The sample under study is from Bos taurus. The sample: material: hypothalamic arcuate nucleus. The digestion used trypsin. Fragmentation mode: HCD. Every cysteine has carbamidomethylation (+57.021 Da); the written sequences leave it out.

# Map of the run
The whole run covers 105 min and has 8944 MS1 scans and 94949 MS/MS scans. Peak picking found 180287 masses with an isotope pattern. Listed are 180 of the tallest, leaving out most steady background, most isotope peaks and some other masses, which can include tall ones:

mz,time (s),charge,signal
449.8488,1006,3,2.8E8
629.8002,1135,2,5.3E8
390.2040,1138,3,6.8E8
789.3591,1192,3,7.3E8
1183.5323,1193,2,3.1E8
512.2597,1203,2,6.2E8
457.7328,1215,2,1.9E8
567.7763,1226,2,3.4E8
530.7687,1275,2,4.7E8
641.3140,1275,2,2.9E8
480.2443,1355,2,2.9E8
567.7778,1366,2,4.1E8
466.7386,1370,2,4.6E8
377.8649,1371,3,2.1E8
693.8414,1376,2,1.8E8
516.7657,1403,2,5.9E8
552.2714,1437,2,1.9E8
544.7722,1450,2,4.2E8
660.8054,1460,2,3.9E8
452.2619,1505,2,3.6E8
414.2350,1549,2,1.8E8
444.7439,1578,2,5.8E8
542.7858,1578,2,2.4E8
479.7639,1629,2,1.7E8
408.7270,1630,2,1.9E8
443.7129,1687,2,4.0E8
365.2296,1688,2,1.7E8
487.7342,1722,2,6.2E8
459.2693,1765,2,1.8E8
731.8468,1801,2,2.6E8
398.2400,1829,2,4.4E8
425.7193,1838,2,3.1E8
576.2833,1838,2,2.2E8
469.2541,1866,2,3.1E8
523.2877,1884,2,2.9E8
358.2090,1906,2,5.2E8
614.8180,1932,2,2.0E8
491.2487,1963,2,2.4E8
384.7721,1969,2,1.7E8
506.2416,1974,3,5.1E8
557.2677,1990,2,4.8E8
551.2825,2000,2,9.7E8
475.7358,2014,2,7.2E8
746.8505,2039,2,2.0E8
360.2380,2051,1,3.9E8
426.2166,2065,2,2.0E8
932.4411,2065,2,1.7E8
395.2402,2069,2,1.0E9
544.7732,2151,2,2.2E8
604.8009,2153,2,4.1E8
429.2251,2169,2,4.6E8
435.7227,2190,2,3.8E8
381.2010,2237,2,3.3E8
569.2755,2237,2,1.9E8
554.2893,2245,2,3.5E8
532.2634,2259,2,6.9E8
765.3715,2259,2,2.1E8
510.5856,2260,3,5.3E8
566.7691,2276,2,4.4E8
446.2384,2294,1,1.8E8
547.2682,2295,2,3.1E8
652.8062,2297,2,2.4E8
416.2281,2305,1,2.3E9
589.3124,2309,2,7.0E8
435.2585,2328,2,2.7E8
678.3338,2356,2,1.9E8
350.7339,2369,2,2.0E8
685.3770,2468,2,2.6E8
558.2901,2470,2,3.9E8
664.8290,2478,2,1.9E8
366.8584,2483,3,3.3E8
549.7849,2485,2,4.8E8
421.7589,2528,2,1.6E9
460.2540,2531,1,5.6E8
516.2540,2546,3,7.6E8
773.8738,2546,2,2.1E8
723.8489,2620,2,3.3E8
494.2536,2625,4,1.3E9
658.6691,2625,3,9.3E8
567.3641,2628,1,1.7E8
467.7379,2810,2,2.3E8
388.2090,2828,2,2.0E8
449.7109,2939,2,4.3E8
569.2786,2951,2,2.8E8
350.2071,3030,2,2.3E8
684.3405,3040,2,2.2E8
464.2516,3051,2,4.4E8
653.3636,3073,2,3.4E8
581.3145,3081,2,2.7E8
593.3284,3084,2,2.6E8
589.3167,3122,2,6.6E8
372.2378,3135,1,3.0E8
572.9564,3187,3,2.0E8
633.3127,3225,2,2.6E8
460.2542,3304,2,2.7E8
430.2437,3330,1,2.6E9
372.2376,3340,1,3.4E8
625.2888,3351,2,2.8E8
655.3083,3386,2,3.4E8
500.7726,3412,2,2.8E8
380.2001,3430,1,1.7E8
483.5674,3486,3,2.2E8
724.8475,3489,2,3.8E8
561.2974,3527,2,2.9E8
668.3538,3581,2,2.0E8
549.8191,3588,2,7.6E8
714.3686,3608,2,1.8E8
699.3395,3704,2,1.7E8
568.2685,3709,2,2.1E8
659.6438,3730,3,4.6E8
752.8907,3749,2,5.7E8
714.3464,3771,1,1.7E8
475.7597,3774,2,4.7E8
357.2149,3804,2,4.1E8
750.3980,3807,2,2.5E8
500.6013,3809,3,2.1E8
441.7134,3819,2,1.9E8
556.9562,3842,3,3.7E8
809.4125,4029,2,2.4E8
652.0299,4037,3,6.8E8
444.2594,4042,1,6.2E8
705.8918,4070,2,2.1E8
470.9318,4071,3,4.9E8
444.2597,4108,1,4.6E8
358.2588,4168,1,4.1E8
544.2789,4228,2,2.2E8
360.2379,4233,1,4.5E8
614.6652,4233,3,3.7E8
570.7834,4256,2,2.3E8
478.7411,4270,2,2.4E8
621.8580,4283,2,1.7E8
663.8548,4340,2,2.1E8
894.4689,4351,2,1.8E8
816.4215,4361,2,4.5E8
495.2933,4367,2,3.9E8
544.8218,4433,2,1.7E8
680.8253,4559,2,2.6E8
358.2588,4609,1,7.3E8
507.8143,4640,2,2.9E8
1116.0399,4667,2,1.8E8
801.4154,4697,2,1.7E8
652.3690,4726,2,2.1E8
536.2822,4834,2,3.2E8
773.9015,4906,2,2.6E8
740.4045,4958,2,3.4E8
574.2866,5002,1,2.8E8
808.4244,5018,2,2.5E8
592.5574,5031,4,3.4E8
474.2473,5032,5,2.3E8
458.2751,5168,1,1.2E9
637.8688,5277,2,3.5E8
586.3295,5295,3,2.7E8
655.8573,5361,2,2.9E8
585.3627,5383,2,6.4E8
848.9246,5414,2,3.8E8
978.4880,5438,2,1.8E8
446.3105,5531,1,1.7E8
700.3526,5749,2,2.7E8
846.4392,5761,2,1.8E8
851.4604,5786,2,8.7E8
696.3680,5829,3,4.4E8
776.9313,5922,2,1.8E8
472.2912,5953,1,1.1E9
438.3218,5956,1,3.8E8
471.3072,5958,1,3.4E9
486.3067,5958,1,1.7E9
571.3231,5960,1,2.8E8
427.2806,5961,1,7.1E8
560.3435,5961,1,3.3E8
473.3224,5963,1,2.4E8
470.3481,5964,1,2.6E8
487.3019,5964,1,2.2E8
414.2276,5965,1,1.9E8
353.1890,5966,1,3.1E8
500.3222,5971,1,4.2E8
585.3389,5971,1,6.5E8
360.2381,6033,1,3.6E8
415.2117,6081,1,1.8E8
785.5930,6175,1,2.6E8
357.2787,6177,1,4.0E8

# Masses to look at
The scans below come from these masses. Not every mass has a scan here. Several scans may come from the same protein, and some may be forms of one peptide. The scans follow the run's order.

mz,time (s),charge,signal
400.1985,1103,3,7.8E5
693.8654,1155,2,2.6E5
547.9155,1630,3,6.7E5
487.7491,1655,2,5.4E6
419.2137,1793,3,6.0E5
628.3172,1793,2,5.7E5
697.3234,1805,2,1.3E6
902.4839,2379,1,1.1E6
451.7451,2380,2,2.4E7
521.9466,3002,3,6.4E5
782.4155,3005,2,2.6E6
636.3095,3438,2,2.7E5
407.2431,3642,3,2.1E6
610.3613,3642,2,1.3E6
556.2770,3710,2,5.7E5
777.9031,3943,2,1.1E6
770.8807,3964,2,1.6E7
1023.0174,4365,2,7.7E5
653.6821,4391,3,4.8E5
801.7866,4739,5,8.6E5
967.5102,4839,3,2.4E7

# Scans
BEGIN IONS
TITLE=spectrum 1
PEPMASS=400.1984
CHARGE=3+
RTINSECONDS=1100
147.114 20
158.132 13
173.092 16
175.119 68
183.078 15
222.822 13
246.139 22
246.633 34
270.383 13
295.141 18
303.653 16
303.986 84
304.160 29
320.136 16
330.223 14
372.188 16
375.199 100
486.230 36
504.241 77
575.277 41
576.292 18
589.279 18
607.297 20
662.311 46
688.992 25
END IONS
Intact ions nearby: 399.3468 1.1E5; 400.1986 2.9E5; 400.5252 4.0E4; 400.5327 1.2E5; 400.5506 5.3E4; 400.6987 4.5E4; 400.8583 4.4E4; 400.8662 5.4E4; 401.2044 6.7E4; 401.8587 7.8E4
What each peak is: 175.119 -> y1 +R, 304.160 -> y2 +E, 375.199 -> y3 +A, 504.241 -> y4 +E, 575.277 -> y5 +A, 662.311 -> y6 +S, 486.230 -> y4-H2O, 183.078 -> b2-NH3, 320.136 -> b3-NH3, 303.653 -> b6-H2O++
ID: QAHSLSAEAER
Estimated confidence: firm, 99%

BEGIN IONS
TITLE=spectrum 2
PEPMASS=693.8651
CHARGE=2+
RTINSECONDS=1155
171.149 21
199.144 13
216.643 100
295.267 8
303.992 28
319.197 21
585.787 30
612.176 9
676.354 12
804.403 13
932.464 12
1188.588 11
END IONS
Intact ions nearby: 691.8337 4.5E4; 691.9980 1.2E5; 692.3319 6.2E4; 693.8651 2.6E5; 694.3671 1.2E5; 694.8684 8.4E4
What each peak is: 319.197 -> y3 +ATK, 676.354 -> y6 +EEV, 804.403 -> y7 +Q, 932.464 -> y8 +Q, 1188.588 -> y10 +QQ, 199.144 -> b2 +VV, 585.787 -> y10-H2O++, 171.149 -> a2
ID: VVQQQQEEVATK
Estimated confidence: good, 90%

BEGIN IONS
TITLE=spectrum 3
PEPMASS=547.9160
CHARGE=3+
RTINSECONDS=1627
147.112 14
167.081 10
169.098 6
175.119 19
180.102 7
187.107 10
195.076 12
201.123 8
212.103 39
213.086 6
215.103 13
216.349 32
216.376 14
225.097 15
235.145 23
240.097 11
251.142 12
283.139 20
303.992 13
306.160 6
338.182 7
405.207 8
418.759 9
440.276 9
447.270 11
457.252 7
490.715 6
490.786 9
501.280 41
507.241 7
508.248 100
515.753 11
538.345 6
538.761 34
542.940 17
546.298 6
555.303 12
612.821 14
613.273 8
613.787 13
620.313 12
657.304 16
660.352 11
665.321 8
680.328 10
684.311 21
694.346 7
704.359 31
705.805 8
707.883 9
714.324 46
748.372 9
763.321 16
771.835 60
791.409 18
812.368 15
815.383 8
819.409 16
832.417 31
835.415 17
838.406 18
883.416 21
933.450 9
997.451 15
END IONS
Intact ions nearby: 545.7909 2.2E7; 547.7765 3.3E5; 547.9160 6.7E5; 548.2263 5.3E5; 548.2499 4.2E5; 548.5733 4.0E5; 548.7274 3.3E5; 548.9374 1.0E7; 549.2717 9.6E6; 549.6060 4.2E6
What each peak is: 175.119 -> y1 +R, 657.304 -> y10++, 714.324 -> y11++ +N, 771.835 -> y12++ +D, 215.103 -> b2 +VD, 405.207 -> y6-NH3++, 705.805 -> y11-NH3++, 763.321 -> y12-NH3++, 187.107 -> a2
ID: VDNDENEHQLCLR
Estimated confidence: tentative, 50%
Not ruled out: none of these - tentative, 50%

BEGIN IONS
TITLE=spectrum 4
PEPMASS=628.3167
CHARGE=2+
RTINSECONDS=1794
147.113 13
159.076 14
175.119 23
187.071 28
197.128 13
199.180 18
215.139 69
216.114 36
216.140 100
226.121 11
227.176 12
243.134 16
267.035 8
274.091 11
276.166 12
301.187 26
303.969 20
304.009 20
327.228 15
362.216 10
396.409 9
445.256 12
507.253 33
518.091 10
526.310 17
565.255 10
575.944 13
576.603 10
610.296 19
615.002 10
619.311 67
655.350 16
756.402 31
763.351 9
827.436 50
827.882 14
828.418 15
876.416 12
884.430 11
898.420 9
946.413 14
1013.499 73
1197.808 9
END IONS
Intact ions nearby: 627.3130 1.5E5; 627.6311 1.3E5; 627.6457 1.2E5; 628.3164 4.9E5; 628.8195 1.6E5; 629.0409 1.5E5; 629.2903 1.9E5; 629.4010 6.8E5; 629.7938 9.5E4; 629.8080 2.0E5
What each peak is: 175.119 -> y1 +R, 276.166 -> y2 +T, 526.310 -> y4 +HL, 655.350 -> y5 +E, 756.402 -> y6 +T, 827.436 -> y7 +A, 1013.499 -> y9 +GE, 507.253 -> y9++, 243.134 -> b2 +EI, 215.139 -> a2, 619.311 -> parent-H2O++, 159.076 -> int GE-CO, 187.071 -> int GE
ID: EIGEATEHLTR
Estimated confidence: firm, 99%

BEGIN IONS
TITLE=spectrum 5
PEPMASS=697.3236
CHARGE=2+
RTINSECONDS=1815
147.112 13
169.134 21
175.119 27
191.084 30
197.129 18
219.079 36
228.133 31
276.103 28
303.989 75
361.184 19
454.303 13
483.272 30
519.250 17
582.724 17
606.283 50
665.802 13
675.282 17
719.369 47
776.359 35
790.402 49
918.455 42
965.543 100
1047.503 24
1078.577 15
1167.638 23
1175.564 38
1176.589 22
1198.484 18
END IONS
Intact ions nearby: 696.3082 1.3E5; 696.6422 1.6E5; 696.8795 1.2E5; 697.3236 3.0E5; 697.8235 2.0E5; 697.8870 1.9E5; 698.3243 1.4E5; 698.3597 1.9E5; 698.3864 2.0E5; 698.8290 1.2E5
What each peak is: 175.119 -> y1 +R, 361.184 -> y3 +GE, 519.250 -> y5 +SA, 606.283 -> y6 +S, 719.369 -> y7 +L, 790.402 -> y8 +A, 918.455 -> y9 +Q, 1047.503 -> y10 +E, 1175.564 -> y12 +GA, 219.079 -> b2 +M[Oxidation]A, 276.103 -> b3 +G, 675.282 -> b7, 191.084 -> a2
ID: M[Oxidation]AGAEQALSSAGER
Estimated confidence: firm, 99%

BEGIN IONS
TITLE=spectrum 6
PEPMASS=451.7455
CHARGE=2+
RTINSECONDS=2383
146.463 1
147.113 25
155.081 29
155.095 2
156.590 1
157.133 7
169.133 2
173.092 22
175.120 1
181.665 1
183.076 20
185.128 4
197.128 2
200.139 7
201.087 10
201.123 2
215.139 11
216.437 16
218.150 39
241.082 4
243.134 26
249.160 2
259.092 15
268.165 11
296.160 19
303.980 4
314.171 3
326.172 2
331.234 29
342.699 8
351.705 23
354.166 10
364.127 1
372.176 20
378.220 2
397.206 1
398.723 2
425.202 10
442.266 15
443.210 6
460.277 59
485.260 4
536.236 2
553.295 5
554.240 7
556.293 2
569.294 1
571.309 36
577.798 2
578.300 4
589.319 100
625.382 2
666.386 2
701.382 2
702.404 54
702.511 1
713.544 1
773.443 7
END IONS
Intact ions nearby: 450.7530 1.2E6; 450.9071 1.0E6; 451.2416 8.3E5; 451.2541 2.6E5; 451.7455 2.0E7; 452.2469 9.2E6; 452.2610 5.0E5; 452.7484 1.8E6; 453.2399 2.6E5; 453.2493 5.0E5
What each peak is: 147.113 -> y1 +K, 218.150 -> y2 +A, 331.234 -> y3 +L, 460.277 -> y4 +E, 589.319 -> y5 +E, 702.404 -> y6 +L, 351.705 -> y6++, 773.443 -> y7 +A, 201.087 -> b2 +EA, 314.171 -> b3 +L, 443.210 -> b4 +E, 200.139 -> y2-H2O, 201.123 -> y2-NH3, 442.266 -> y4-H2O, 571.309 -> y5-H2O, 342.699 -> y6-H2O++, 378.220 -> y7-H2O++, 183.076 -> b2-H2O, 296.160 -> b3-H2O, 425.202 -> b4-H2O, 554.240 -> b5-H2O, 173.092 -> a2, 157.133 -> int AL-CO, 185.128 -> int AL, 215.139 -> int LE-CO, 241.082 -> int EE-H2O, 243.134 -> int LE, 259.092 -> int EE, 354.166 -> int LEE-H2O, 372.176 -> int LEE, 485.260 -> int LEEL
ID: EALEELAK
Estimated confidence: firm, 99%

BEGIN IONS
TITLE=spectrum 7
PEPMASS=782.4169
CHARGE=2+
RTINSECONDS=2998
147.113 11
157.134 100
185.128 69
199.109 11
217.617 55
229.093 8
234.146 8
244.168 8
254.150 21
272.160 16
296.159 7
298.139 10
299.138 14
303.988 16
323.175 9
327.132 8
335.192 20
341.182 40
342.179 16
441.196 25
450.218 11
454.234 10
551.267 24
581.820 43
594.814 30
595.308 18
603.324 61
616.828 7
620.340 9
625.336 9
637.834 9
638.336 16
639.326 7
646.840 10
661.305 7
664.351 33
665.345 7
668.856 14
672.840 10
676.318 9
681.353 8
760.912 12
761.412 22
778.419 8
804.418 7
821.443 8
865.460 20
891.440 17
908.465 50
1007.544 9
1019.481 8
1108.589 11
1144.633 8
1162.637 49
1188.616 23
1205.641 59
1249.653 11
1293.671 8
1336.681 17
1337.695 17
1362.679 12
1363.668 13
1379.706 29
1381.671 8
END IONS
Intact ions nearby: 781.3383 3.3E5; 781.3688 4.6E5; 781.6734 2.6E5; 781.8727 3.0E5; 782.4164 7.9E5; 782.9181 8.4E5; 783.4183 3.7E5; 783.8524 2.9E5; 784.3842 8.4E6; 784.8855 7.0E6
What each peak is: 147.113 -> y1 +K, 234.146 -> y2 +S, 335.192 -> y3 +T, 450.218 -> y4 +D, 551.267 -> y5 +T, 664.351 -> y6 +L, 821.443 -> y7 +R[Deamidated], 908.465 -> y8 +S, 1007.544 -> y9 +V, 1108.589 -> y10 +T, 1205.641 -> y11 +P, 603.324 -> y11++, 646.840 -> y12++ +S, 1379.706 -> y13 +S, 185.128 -> b2 +AI, 272.160 -> b3 +S, 804.418 -> y7-NH3, 891.440 -> y8-NH3, 1188.616 -> y11-NH3, 594.814 -> y11-NH3++, 637.834 -> y12-H2O++, 1362.679 -> y13-NH3, 681.353 -> y13-H2O++, 254.150 -> b3-H2O, 341.182 -> b4-H2O, 157.134 -> a2, 244.168 -> a3, 199.109 -> int PT
ID: AISSPTVSR[Deamidated]LTDTSK
Estimated confidence: good, 90%

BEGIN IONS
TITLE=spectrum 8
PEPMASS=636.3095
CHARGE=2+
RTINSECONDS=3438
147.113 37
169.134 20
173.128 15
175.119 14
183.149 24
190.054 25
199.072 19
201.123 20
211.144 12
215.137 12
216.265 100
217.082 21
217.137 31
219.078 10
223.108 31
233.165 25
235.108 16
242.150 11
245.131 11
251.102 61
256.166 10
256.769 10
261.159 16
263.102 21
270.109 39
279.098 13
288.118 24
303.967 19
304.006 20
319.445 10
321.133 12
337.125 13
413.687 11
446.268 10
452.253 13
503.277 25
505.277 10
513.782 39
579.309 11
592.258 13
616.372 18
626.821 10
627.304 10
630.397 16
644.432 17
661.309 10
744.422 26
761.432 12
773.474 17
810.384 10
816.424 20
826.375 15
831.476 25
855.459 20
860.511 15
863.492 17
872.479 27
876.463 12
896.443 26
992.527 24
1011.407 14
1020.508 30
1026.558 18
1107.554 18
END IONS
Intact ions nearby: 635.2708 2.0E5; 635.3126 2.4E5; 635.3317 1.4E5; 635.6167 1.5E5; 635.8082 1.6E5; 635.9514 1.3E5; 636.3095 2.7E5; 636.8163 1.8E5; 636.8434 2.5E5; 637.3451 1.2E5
What each peak is: 175.119 -> y1 +R, 446.268 -> y4 +LAS, 630.397 -> y6 +AI, 761.432 -> y7 +M, 876.463 -> y8 +D, 1020.508 -> y10 +GS, 1107.554 -> y11 +S, 251.102 -> b2 +YS, 744.422 -> y7-NH3, 223.108 -> a2, 627.304 -> parent-NH3++
ID: YSGSDMAILASR via the M+1 peak
Estimated confidence: firm, 99%

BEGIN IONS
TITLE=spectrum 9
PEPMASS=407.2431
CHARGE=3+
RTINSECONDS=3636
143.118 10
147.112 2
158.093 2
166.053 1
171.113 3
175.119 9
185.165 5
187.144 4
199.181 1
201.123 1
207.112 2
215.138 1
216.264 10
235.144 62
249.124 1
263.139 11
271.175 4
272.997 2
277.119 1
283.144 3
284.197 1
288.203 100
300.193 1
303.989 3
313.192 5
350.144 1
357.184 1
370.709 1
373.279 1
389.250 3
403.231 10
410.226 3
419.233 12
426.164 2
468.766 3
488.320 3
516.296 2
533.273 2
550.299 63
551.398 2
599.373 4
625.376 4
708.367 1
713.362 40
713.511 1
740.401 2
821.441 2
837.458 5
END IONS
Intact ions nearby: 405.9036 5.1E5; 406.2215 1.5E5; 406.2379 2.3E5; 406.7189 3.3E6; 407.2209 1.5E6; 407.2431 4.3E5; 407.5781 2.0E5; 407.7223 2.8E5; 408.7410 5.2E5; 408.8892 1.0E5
What each peak is: 175.119 -> y1 +R, 389.250 -> y3 +IT, 488.320 -> y4 +V, 625.376 -> y5 +H, 313.192 -> y5++, 740.401 -> y6 +D, 370.709 -> y6++, 837.458 -> y7 +P, 419.233 -> y7++, 468.766 -> y8++ +V, 171.113 -> b2 +GL, 284.197 -> b3 +L, 158.093 -> y1-NH3, 410.226 -> y7-H2O++, 143.118 -> a2
ID: GLLVPDHVITR
Estimated confidence: good, 95%

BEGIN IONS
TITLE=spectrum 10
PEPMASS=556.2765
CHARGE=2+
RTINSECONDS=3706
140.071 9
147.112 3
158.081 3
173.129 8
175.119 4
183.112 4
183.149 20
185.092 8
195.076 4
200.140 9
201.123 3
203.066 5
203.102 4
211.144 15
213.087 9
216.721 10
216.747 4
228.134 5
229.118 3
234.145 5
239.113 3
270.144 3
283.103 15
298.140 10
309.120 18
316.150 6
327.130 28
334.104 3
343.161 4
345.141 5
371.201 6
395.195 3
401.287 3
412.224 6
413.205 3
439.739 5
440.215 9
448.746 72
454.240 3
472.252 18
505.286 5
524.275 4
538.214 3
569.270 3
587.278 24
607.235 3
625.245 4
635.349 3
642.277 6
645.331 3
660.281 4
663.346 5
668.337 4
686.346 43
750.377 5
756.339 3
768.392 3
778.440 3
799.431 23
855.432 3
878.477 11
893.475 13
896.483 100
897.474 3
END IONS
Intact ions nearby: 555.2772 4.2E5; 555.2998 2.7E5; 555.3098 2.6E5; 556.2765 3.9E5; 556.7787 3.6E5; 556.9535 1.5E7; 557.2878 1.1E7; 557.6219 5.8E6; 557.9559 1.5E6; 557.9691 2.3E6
What each peak is: 175.119 -> y1 +R, 401.287 -> y3 +LL, 778.440 -> y6 +YDV, 893.475 -> y7 +D, 334.104 -> b3 +AM[Oxidation]D, 524.275 -> parent-CH4SO++
ID: AM[Oxidation]DYDVLLR
Estimated confidence: good, 90%
Probable second peptide in the scan: ETNLDSLPLVDTHSK [z=3] - 147.112 -> y1, 234.145 -> y2, 345.141 -> b3, 371.201 -> y3, 472.252 -> y4, 587.278 -> y5, 660.281 -> b6, 686.346 -> y6, 799.431 -> y7, 896.483 -> y8

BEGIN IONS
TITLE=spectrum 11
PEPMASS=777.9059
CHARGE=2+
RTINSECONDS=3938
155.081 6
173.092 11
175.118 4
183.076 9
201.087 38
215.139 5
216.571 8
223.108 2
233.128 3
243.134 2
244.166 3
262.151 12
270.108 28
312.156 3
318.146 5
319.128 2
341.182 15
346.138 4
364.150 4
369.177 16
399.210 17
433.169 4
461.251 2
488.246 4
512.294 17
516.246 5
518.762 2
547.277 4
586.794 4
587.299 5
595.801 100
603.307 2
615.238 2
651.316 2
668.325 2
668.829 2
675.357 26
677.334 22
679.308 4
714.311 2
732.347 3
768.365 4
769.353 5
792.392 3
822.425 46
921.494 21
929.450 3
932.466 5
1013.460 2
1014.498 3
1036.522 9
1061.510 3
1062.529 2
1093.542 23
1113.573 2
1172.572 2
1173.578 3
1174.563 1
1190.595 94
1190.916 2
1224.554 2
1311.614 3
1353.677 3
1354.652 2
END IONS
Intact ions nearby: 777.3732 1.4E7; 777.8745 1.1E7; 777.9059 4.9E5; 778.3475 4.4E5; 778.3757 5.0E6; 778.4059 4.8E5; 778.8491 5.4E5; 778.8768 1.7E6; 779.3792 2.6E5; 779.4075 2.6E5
What each peak is: 244.166 -> y2 +PK, 1014.498 -> y10, 1113.573 -> y11 +V, 1013.460 -> b10
ID: AGLEAVELDDGAAVPK
Estimated confidence: fair, 65%
Not ruled out: none of these - speculative, 35%

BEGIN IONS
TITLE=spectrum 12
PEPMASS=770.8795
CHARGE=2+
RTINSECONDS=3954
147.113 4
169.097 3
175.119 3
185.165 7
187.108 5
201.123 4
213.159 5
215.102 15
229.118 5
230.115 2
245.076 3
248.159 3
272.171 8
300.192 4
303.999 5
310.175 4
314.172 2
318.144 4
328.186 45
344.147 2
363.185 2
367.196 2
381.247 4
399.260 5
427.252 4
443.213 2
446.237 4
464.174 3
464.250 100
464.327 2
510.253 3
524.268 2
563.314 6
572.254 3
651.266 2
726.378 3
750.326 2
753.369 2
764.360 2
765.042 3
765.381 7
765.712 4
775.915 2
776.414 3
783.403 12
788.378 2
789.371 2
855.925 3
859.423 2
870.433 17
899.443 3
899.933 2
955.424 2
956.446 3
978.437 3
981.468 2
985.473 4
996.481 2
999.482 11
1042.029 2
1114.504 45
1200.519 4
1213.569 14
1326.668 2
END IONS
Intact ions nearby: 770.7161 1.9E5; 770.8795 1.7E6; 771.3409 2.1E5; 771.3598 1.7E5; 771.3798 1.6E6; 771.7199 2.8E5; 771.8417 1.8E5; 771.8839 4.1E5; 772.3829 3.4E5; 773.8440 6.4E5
What each peak is: 147.113 -> y1 +K, 310.175 -> y2 +Y, 367.196 -> y3 +G, 464.250 -> y4 +P, 563.314 -> y5 +V, 726.378 -> y6 +Y, 783.403 -> y7 +G, 870.433 -> y8 +S, 999.482 -> y9 +E, 1114.504 -> y10 +D, 1213.569 -> y11 +V, 1326.668 -> y12 +L, 215.102 -> b2 +VD, 328.186 -> b3 +L, 427.252 -> b4 +V, 978.437 -> b9, 446.237 -> y4-H2O, 981.468 -> y9-H2O, 524.268 -> b5-H2O, 187.108 -> a2, 300.192 -> a3, 399.260 -> a4, 185.165 -> int LV-CO, 201.123 -> int DL-CO, 213.159 -> int LV, 229.118 -> int DL, 245.076 -> int DE, 318.144 -> int PGY, 344.147 -> int VDE, 443.213 -> int DLVD
ID: VDLVDESGYVPGYK
Estimated confidence: firm, 99%

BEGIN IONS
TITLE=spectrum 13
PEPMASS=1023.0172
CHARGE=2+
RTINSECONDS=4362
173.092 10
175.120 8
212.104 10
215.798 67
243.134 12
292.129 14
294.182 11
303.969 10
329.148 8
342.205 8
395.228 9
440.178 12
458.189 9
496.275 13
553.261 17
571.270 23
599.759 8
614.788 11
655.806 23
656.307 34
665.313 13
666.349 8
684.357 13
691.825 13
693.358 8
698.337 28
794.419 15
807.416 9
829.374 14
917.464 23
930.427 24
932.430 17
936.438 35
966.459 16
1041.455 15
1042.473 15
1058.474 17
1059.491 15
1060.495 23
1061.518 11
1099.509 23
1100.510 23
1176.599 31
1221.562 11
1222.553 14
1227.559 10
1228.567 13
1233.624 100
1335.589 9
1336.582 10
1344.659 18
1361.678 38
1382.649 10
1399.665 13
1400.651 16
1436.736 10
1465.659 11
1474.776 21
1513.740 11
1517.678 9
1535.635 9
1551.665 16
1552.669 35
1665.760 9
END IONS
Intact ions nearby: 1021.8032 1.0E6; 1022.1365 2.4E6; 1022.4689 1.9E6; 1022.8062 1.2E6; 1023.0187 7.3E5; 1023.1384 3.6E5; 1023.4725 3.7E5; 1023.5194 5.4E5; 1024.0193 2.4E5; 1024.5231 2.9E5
What each peak is: 175.120 -> y1 +R, 666.349 -> y5, 794.419 -> y6 +Q, 966.459 -> y8 +GD, 1176.599 -> y10 +PL, 1233.624 -> y11 +G, 1361.678 -> y12 +Q, 1474.776 -> y13 +L, 458.189 -> b4, 571.270 -> b5 +L, 684.357 -> b6 +L, 1061.518 -> y9-H2O, 1344.659 -> y12-NH3, 440.178 -> b4-H2O, 553.261 -> b5-H2O, 173.092 -> a2, 329.148 -> int AEQ
ID: EAEQLLQGPLGDQYQTVR
Estimated confidence: firm, 99%

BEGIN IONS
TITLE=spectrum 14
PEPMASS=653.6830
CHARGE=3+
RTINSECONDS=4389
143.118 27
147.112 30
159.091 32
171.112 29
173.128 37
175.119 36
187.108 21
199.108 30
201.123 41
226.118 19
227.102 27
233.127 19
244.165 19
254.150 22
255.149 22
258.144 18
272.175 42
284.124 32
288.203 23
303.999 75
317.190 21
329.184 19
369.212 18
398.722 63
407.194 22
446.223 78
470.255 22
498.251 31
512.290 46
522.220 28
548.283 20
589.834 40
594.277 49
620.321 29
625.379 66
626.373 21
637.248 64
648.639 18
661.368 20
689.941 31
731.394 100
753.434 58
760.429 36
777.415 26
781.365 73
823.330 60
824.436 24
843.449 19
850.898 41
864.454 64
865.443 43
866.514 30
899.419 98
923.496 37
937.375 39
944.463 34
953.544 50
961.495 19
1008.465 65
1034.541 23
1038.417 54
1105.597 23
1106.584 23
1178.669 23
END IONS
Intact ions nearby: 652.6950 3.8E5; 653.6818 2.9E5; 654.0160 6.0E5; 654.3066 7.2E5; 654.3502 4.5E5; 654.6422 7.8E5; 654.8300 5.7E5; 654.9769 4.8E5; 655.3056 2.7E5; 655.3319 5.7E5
What each peak is: 175.119 -> y1 +R, 512.290 -> y4 +SLH, 625.379 -> y5 +L, 753.434 -> y6 +Q, 866.514 -> y7 +L, 953.544 -> y8 +S, 1178.669 -> y10 +PQ, 589.834 -> y10++, 731.394 -> y13++ +PDA, 199.108 -> b2 +TP, 498.251 -> b5 +EGL, 781.365 -> b8 +PDA, 171.112 -> a2, 284.124 -> int PEG, 329.184 -> int QSL
ID: TPEGLPDAPQSLQLSLHR
Estimated confidence: firm, 99%

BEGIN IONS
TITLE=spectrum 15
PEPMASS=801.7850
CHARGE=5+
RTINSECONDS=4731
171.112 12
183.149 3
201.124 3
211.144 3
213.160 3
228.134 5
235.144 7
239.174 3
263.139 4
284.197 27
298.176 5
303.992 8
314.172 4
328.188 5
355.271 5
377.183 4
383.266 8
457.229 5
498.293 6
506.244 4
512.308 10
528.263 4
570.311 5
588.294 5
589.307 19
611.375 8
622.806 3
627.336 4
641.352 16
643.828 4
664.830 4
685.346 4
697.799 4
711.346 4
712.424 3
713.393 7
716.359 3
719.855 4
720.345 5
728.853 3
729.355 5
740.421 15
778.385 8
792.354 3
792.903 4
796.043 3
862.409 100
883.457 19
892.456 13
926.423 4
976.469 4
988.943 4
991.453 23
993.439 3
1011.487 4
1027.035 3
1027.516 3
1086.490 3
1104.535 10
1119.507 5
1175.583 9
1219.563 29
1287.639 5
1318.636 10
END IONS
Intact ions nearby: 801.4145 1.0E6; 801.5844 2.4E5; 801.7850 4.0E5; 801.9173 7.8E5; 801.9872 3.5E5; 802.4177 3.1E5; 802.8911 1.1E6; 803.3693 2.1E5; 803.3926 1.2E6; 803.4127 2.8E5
What each peak is: 713.393 -> y7, 664.830 -> y12++, 728.853 -> y13++ +Q, 778.385 -> y14++ +V, 883.457 -> y16++ +PL, 589.307 -> y16+++, 263.139 -> b2 +VY, 377.183 -> b3 +N, 926.423 -> b16++, 1119.507 -> b20++, 719.855 -> y13-H2O++, 720.345 -> y13-NH3++, 235.144 -> a2, 729.355 -> y13++ 13C
ID: VYNLDFNPPHVHGMDDVTGEPLVQQEDDKPEAVAAR via the M+2 peak
Estimated confidence: tentative, 60%
Not ruled out: none of these - tentative, 40%

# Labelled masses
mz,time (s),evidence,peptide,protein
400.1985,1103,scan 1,QAHSLSAEAER,LAMB2
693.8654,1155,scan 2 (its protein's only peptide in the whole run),VVQQQQEEVATK,INTS4 (rests on one peptide)
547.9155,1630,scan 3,VDNDENEHQLCLR (uncertain),"a variant or close relative of NPM1, if the peptide is right"
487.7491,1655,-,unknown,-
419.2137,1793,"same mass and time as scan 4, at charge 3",EIGEATEHLTR,LAMB2
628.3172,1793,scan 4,EIGEATEHLTR,LAMB2
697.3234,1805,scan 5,M[Oxidation]AGAEQALSSAGER,LAMB2
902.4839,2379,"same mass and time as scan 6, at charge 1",EALEELAK,TPPP
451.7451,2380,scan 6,EALEELAK,TPPP
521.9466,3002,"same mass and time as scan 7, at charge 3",AISSPTVSR[Deamidated]LTDTSK,TPPP
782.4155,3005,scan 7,AISSPTVSR[Deamidated]LTDTSK,TPPP
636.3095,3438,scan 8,YSGSDMAILASR via the M+1 peak,SORL1
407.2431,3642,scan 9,GLLVPDHVITR,AK4
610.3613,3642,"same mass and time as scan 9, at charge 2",GLLVPDHVITR,AK4
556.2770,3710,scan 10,AM[Oxidation]DYDVLLR,LAMB2
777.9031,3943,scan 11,AGLEAVELDDGAAVPK (uncertain),"SVOP, if the peptide is right"
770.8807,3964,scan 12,VDLVDESGYVPGYK,TPPP
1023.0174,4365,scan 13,EAEQLLQGPLGDQYQTVR,LAMB2
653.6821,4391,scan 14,TPEGLPDAPQSLQLSLHR,SORL1
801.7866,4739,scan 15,VYNLDFNPPHVHGMDDVTGEPLVQQEDDKPEAVAAR via the M+2 peak (uncertain),"AK4, if the peptide is right"
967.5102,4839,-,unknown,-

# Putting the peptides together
- Scans 1, 4, 5, 10 and 13: 5 peptides of Laminin subunit beta-2 (LAMB2, E1BDK6). These scans cover residues 622-630, 1272-1282, 1339-1349, 1650-1663 and 1701-1718 of its 1802 residues.
- Scans 6, 7 and 12: 3 peptides of Tubulin polymerization-promoting protein (TPPP, Q27957). These scans cover residues 117-124, 156-170 and 192-205 of its 218 residues.
- Scans 8 and 14: 2 peptides of Sortilin-related receptor (SORL1, A0AAA9TD06). These scans cover residues 1015-1026 and 1672-1689 of its 2240 residues.